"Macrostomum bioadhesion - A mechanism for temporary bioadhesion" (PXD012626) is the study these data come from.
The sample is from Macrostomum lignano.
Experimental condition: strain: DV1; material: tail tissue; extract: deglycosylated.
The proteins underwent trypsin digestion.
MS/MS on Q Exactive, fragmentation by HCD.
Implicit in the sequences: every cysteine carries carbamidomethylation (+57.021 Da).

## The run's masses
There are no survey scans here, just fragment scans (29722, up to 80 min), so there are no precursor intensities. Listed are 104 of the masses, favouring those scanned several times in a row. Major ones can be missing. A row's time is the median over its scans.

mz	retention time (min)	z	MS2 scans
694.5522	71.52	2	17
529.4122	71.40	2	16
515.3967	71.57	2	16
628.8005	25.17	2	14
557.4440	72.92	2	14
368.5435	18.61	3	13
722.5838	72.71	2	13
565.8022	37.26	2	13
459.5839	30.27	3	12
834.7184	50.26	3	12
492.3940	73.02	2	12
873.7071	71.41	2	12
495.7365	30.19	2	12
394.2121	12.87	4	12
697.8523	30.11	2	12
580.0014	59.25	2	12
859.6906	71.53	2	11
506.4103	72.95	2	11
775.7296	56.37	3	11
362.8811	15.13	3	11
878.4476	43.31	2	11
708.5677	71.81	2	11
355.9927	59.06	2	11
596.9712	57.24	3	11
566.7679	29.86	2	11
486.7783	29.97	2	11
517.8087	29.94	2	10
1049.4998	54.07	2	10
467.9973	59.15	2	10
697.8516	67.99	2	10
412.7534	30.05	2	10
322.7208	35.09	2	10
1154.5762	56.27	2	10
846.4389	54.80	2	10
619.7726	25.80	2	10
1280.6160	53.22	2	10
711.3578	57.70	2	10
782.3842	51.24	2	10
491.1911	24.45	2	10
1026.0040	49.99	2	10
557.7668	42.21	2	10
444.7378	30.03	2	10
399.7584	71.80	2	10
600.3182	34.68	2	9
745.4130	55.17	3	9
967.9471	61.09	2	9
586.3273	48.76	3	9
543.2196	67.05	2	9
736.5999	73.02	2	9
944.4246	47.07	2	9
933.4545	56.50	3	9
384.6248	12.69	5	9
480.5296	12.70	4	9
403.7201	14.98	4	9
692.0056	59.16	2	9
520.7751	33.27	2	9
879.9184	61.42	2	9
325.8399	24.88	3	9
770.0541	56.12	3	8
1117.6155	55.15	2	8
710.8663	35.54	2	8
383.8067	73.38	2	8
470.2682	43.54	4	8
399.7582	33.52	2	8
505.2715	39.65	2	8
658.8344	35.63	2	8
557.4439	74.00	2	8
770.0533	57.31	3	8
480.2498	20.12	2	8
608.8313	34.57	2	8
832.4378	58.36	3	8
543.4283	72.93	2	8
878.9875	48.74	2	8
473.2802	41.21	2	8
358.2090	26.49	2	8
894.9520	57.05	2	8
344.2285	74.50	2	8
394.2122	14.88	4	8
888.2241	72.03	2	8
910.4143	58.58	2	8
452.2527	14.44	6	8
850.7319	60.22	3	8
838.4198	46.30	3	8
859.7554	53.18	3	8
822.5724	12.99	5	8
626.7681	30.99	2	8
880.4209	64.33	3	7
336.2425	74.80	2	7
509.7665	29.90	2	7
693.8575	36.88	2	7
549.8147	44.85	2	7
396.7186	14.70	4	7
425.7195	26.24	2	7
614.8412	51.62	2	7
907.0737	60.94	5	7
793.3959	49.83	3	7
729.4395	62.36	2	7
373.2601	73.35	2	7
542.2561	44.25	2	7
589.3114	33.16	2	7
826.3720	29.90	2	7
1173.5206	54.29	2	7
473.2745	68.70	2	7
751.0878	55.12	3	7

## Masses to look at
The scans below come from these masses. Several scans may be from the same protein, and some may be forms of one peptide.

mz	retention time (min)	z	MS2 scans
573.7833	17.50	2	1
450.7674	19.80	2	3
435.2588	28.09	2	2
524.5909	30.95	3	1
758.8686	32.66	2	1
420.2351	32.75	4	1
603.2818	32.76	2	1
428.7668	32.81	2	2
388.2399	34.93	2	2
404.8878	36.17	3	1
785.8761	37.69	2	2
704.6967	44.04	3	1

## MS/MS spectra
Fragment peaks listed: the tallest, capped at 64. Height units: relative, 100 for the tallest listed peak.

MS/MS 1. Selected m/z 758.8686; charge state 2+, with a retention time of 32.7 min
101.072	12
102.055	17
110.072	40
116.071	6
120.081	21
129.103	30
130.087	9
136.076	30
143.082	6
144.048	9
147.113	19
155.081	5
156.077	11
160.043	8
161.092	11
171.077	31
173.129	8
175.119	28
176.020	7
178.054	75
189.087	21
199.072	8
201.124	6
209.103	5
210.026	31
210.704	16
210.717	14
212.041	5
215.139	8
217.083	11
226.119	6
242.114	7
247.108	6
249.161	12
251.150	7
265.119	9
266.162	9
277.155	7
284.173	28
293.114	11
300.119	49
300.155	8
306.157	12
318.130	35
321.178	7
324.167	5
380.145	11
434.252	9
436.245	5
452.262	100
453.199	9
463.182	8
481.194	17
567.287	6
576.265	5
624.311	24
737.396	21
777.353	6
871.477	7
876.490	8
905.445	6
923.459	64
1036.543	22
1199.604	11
Candidates: {"TSEYLGEIGDPAHK": "confident"}
Peak annotations: 102.055 -> imm(E); 110.072 -> imm(H); 129.103 -> y1-H2O; 130.087 -> y1-NH3; 136.076 -> imm(Y); 147.113 -> y1; 161.092 -> a2; 171.077 -> b2-H2O; 189.087 -> b2; 199.072 -> SE-H2O internal; 209.103 -> AH internal; 217.083 -> SE internal; 249.161 -> YL-CO internal; 265.119 -> EY-CO internal; 266.162 -> y2-H2O; 277.155 -> YL internal; 284.173 -> y2; 293.114 -> EY internal; 300.119 -> b3-H2O; 300.155 -> LGE internal; 306.157 -> PAH internal; 318.130 -> b3; 380.145 -> SEY internal; 434.252 -> y4-H2O; 452.262 -> y4; 453.199 -> a4; 463.182 -> b4-H2O; 481.194 -> b4; 567.287 -> y5; 576.265 -> b5-H2O; 624.311 -> y6; 737.396 -> y7; 905.445 -> y9-H2O; 923.459 -> y9; 1036.543 -> y10; 1199.604 -> y11

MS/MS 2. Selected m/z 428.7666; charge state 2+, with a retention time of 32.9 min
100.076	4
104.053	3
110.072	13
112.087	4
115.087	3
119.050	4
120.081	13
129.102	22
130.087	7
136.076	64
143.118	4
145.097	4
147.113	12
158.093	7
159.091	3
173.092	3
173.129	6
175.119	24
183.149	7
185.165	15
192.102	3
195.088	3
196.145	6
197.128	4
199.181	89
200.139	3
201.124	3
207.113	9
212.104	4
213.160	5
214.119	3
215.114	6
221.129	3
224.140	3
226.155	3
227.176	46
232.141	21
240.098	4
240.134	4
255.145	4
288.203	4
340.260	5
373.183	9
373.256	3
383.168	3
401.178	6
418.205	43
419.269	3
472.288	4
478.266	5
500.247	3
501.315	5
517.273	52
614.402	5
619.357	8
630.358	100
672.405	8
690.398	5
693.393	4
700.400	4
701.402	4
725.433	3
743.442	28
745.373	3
Candidates: {"LIIVGEGR": "confident"}
Peak annotations: 112.087 -> imm(R-NH3); 158.093 -> y1-NH3; 175.119 -> y1; 185.165 -> IV-CO internal; 199.181 -> a2; 213.160 -> IV internal; 215.114 -> y2-NH3; 227.176 -> b2; 232.141 -> y2; 340.260 -> b3; 401.178 -> y4-NH3; 418.205 -> y4; 500.247 -> y5-NH3; 517.273 -> y5; 630.358 -> y6; 725.433 -> y7-H2O; 743.442 -> y7

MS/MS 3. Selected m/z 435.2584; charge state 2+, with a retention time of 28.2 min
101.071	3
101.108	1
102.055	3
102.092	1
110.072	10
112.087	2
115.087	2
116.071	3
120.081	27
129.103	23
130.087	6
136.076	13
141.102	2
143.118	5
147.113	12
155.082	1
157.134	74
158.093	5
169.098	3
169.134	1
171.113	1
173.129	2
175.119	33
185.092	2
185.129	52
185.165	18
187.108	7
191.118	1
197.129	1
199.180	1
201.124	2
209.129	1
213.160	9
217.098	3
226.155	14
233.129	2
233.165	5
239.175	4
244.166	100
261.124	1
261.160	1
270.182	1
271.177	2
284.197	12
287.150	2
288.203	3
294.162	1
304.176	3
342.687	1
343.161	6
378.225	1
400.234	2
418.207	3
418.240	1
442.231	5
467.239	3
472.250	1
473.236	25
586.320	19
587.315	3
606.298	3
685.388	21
Candidates: {"AIVLGGDPK": "leaning"}
Peak annotations: 101.108 -> imm(K); 129.103 -> y1-H2O; 130.087 -> y1-NH3; 143.118 -> LG-CO internal; 147.113 -> y1; 157.134 -> a2; 171.113 -> LG internal; 185.129 -> b2; 185.165 -> IV-CO internal; 213.160 -> IV internal; 226.155 -> y2-H2O; 244.166 -> y2; 270.182 -> VLG internal; 284.197 -> b3; 343.161 -> LGGD internal; 473.236 -> y5; 586.320 -> y6; 685.388 -> y7

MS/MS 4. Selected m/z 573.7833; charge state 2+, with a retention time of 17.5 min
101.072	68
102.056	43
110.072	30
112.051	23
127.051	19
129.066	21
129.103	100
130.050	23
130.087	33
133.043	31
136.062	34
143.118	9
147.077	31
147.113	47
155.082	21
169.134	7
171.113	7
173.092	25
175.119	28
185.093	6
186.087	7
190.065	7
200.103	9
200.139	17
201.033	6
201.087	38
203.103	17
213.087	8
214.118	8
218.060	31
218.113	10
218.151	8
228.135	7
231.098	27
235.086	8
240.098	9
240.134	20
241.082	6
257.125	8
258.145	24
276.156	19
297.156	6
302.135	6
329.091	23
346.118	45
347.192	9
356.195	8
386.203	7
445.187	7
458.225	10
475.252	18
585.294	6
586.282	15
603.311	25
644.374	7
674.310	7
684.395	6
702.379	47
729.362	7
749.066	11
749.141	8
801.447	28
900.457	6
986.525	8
Candidates: {"CGQVVQQAEK": "confident"}
Peak annotations: 101.072 -> imm(Q); 102.056 -> imm(E); 129.103 -> y1-H2O; 130.087 -> y1-NH3; 133.043 -> a1; 147.113 -> y1; 190.065 -> a2; 218.060 -> b2; 258.145 -> y2-H2O; 276.156 -> y2; 329.091 -> b3-NH3; 346.118 -> b3; 347.192 -> y3; 356.195 -> VQQ internal; 445.187 -> b4; 458.225 -> y4-NH3; 475.252 -> y4; 585.294 -> y5-H2O; 586.282 -> y5-NH3; 603.311 -> y5; 702.379 -> y6; 801.447 -> y7; 986.525 -> y9

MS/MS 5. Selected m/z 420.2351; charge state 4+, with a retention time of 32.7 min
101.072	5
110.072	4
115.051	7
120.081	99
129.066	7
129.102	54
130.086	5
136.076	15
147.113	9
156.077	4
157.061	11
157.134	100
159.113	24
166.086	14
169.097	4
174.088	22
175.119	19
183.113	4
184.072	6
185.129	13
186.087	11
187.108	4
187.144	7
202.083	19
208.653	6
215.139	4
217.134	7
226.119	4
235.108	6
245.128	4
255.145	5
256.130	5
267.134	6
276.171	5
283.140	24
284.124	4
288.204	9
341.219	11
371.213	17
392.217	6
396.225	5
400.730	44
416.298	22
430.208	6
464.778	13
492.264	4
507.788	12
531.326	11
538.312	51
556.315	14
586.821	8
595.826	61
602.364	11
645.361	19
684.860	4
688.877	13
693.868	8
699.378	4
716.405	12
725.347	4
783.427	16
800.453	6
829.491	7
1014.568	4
Candidates: {"AINSVDFKPQRPFR at M+3": "confident"}
Peak annotations: 101.072 -> imm(Q); 120.081 -> imm(F); 157.134 -> a2; 159.113 -> SV-CO internal; 169.097 -> SV-H2O internal; 174.088 -> NS-CO internal; 175.119 -> y1; 184.072 -> NS-H2O internal; 185.129 -> b2; 187.108 -> SV internal; 202.083 -> NS internal; 217.134 -> PF-CO internal; 226.119 -> PQ internal; 245.128 -> PF internal; 276.171 -> FK internal; 392.217 -> y6-NH3^2; 400.730 -> y6^2; 464.778 -> y7^2; 538.312 -> y8^2; 586.821 -> y9-H2O^2; 595.826 -> y9^2; 645.361 -> y10^2; 688.877 -> y11^2; 783.427 -> y6-NH3; 800.453 -> y6

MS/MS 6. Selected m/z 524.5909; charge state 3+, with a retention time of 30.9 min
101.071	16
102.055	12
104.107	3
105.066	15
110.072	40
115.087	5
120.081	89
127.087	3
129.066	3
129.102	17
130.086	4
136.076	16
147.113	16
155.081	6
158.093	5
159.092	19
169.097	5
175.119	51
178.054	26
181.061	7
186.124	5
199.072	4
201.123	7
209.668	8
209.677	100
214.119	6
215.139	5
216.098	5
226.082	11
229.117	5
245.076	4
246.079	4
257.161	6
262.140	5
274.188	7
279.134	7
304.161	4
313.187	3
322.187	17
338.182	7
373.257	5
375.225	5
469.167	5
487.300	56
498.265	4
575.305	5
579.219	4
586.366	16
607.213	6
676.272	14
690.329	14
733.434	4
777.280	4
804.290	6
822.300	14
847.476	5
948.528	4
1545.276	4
Candidates: {"QNDEHTNFVNVVR": "confident"}
Peak annotations: 101.071 -> a1; 102.055 -> imm(E); 110.072 -> imm(H); 120.081 -> imm(F); 158.093 -> y1-NH3; 175.119 -> y1; 186.124 -> VN-CO internal; 214.119 -> VN internal; 216.098 -> TN internal; 226.082 -> b2-NH3; 245.076 -> DE internal; 257.161 -> y2-NH3; 274.188 -> y2; 313.187 -> VNV internal; 373.257 -> y3; 469.167 -> b4-H2O; 487.300 -> y4; 586.366 -> y5; 607.213 -> b5-NH3; 733.434 -> y6; 822.300 -> b7-NH3; 847.476 -> y7; 948.528 -> y8

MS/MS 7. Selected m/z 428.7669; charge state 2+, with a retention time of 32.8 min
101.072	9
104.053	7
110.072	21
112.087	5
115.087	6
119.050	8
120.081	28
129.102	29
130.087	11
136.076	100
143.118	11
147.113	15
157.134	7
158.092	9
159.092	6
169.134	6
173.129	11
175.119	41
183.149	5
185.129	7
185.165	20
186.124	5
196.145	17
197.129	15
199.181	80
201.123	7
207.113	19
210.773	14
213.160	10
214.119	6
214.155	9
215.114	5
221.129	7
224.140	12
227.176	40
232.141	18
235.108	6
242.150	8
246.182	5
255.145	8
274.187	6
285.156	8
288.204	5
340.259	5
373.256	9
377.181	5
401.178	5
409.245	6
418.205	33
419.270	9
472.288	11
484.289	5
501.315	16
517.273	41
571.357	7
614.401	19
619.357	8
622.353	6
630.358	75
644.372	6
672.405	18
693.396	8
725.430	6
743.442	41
Same precursor as scan 2 and at about the same time. The peaks in common include that scan's b2, b3, y1, y2, y4, y5, y6 and y7.
Candidates: {"LIIVGEGR": "confident"}
Peak annotations: 112.087 -> imm(R-NH3); 158.092 -> y1-NH3; 175.119 -> y1; 199.181 -> a2; 215.114 -> y2-NH3; 227.176 -> b2; 232.141 -> y2; 340.259 -> b3; 401.178 -> y4-NH3; 418.205 -> y4; 517.273 -> y5; 630.358 -> y6; 725.430 -> y7-H2O; 743.442 -> y7

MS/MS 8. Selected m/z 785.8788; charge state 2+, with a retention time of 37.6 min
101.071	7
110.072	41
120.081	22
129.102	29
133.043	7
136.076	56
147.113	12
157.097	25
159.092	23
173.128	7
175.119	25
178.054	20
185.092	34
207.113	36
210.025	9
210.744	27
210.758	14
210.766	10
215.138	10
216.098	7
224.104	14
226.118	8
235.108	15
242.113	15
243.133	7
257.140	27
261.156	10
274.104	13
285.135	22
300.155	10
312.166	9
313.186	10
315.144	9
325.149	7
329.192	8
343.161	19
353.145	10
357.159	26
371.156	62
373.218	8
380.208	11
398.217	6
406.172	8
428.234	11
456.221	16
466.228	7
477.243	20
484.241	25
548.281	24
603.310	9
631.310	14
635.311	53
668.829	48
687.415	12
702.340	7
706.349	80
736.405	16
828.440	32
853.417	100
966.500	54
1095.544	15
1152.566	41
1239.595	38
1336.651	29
Candidates: {"YAPSGELFASAGSTGR": "confident"}
Peak annotations: 120.081 -> imm(F); 136.076 -> imm(Y); 157.097 -> PS-CO internal; 175.119 -> y1; 185.092 -> PS internal; 207.113 -> a2; 215.138 -> EL-CO internal; 216.098 -> SAG internal; 224.104 -> PSG-H2O internal; 235.108 -> b2; 242.113 -> PSG internal; 243.133 -> EL internal; 274.104 -> SGE internal; 300.155 -> GEL internal; 371.156 -> PSGE internal; 477.243 -> y5; 484.241 -> PSGEL internal; 548.281 -> y6; 631.310 -> PSGELF internal; 635.311 -> y7; 668.829 -> y14^2; 706.349 -> y8; 853.417 -> y9; 966.500 -> y10; 1095.544 -> y11; 1152.566 -> y12; 1239.595 -> y13; 1336.651 -> y14

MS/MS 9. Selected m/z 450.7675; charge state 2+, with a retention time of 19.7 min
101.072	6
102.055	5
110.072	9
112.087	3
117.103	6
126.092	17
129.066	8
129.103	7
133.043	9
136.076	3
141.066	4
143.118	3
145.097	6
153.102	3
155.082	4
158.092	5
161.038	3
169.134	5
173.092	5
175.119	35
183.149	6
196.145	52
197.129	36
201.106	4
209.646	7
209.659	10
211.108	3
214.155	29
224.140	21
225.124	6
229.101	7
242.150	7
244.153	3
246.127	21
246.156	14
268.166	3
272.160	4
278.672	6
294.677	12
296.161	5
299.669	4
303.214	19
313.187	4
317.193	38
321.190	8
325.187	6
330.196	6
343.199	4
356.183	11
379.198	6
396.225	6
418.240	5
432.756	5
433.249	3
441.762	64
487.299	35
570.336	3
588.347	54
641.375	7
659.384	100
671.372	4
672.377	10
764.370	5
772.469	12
Candidates: {"GALATALAGR": "leaning"}
Peak annotations: 101.072 -> a2; 112.087 -> imm(R-NH3); 129.066 -> b2; 145.097 -> AT-CO internal; 155.082 -> AT-H2O internal; 158.092 -> y1-NH3; 173.092 -> AT internal; 175.119 -> y1; 214.155 -> a3; 224.140 -> b3-H2O; 242.150 -> b3; 244.153 -> y5^2; 294.677 -> y6^2; 313.187 -> b4; 321.190 -> y7-H2O^2; 330.196 -> y7^2; 396.225 -> b5-H2O; 441.762 -> prec-H2O^2; 487.299 -> y5; 570.336 -> y6-H2O; 588.347 -> y6; 641.375 -> y7-H2O; 659.384 -> y7; 772.469 -> y8

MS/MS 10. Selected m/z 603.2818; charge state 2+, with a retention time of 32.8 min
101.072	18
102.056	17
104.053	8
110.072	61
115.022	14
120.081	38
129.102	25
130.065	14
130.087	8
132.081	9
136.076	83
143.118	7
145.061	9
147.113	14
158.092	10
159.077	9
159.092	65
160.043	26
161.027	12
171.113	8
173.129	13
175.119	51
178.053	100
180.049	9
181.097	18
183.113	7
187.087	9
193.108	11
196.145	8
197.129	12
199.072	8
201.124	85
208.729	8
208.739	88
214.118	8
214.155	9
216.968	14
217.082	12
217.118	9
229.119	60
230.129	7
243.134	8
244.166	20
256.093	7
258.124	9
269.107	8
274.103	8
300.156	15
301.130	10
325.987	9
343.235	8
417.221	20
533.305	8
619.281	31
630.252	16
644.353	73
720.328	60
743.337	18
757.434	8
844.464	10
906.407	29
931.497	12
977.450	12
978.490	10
Candidates: {"DLAWTSDNQR": "confident"}
Peak annotations: 101.072 -> imm(Q); 158.092 -> y1-NH3; 159.092 -> imm(W); 175.119 -> y1; 201.124 -> a2; 229.119 -> b2; 300.156 -> b3; 417.221 -> y3; 619.281 -> y5; 720.328 -> y6; 906.407 -> y7; 977.450 -> y8

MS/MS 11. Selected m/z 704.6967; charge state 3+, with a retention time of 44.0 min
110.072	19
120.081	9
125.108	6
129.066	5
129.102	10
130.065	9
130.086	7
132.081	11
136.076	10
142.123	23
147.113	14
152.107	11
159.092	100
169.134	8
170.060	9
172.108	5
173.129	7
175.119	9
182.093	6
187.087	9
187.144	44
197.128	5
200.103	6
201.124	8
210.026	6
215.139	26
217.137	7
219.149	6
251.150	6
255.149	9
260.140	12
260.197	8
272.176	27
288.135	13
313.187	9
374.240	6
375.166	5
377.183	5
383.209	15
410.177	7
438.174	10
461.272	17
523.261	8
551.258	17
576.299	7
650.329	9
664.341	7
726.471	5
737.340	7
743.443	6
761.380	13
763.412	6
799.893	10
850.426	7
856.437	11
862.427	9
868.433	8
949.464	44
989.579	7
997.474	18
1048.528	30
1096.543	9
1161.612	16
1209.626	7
Candidates: {"LTWIDANHLVSTGQDSNIK": "confident"}
Peak annotations: 110.072 -> imm(H); 129.102 -> y1-H2O; 130.086 -> y1-NH3; 147.113 -> y1; 159.092 -> imm(W); 187.144 -> a2; 197.128 -> b2-H2O; 215.139 -> b2; 251.150 -> HL internal; 260.140 -> TW-CO internal; 260.197 -> y2; 288.135 -> TW internal; 374.240 -> y3; 383.209 -> b3-H2O; 438.174 -> DANH internal; 461.272 -> y4; 576.299 -> y5; 761.380 -> y7; 799.893 -> y15^2; 856.437 -> y16^2; 862.427 -> y8; 949.464 -> y9; 1048.528 -> y10; 1161.612 -> y11

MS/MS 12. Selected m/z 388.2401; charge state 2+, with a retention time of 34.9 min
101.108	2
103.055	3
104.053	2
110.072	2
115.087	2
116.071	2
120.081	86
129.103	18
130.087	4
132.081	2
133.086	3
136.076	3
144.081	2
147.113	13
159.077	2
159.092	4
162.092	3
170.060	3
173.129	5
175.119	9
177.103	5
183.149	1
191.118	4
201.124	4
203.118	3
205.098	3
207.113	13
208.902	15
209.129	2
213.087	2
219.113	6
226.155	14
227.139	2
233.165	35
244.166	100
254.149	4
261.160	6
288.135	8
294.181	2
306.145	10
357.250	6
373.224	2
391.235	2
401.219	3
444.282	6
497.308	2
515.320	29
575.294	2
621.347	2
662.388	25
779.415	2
Candidates: {"IFASLPK": "confident"}
Peak annotations: 101.108 -> imm(K); 120.081 -> imm(F); 129.103 -> y1-H2O; 130.087 -> y1-NH3; 147.113 -> y1; 159.077 -> AS internal; 173.129 -> SL-CO internal; 191.118 -> FA-CO internal; 201.124 -> SL internal; 219.113 -> FA internal; 226.155 -> y2-H2O; 227.139 -> y2-NH3; 233.165 -> a2; 244.166 -> y2; 261.160 -> b2; 288.135 -> FAS-H2O internal; 306.145 -> FAS internal; 357.250 -> y3; 401.219 -> b4-H2O; 444.282 -> y4; 497.308 -> y5-H2O; 515.320 -> y5; 662.388 -> y6

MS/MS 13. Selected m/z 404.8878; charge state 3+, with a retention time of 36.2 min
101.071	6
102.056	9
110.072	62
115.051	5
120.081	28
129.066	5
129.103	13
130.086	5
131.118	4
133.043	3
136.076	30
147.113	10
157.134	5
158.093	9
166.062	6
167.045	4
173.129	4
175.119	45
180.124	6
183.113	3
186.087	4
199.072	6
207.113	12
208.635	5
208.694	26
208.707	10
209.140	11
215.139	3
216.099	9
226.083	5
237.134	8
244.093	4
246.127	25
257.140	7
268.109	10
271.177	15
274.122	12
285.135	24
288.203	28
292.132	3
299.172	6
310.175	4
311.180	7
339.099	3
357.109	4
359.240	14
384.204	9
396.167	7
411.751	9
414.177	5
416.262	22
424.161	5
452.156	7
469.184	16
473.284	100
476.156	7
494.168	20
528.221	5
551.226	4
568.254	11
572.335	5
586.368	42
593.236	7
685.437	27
Candidates: {"NEFHVLGGAIR": "confident"}
Peak annotations: 101.071 -> GA-CO internal; 102.056 -> imm(E); 110.072 -> imm(H); 115.051 -> GG internal; 120.081 -> imm(F); 129.066 -> GA internal; 158.093 -> y1-NH3; 175.119 -> y1; 180.124 -> y3^2; 186.087 -> GGA internal; 208.635 -> y4^2; 209.140 -> HV-CO internal; 216.099 -> a2; 226.083 -> b2-H2O; 237.134 -> HV internal; 244.093 -> b2; 257.140 -> FH-CO internal; 271.177 -> y2-NH3; 285.135 -> FH internal; 288.203 -> y2; 299.172 -> LGGA internal; 359.240 -> y3; 384.204 -> FHV internal; 396.167 -> EFH-H2O internal; 411.751 -> y8^2; 414.177 -> EFH internal; 416.262 -> y4; 473.284 -> y5; 528.221 -> b4; 586.368 -> y6; 685.437 -> y7

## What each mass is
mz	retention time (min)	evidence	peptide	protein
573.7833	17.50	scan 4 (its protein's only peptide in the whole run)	CGQVVQQAEK	Protein FAM136A (A0A267E3B8) (rests on one peptide)
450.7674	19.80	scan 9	GALATALAGR (uncertain)	-
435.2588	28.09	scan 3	AIVLGGDPK (uncertain)	Actin-interacting protein 1 (A0A267GUK4), if the peptide is right
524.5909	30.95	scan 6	QNDEHTNFVNVVR	Actin-interacting protein 1 (A0A267GUK4)
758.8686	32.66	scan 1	TSEYLGEIGDPAHK	Actin-interacting protein 1 (A0A267GUK4)
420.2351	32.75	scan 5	AINSVDFKPQRPFR at M+3	Actin-interacting protein 1 (A0A267GUK4)
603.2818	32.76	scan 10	DLAWTSDNQR	Actin-interacting protein 1 (A0A267GUK4)
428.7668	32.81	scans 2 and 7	LIIVGEGR	Actin-interacting protein 1 (A0A267GUK4)
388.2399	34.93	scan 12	IFASLPK	Actin-interacting protein 1 (A0A267GUK4)
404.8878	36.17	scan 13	NEFHVLGGAIR	Actin-interacting protein 1 (A0A267GUK4)
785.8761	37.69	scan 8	YAPSGELFASAGSTGR	Actin-interacting protein 1 (A0A267GUK4)
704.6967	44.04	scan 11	LTWIDANHLVSTGQDSNIK	Actin-interacting protein 1 (A0A267GUK4)

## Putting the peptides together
- Scans 1, 2, 5, 6, 7, 8, 10, 11, 12 and 13: 9 peptides of Actin-interacting protein 1 (BOX15_Mlig006413g1, A0A267GUK4). These scans cover residues 7-13, 96-124, 148-161, 184-212, 220-233 and 581-599 of its 606 residues. Scan 3 may belong here too.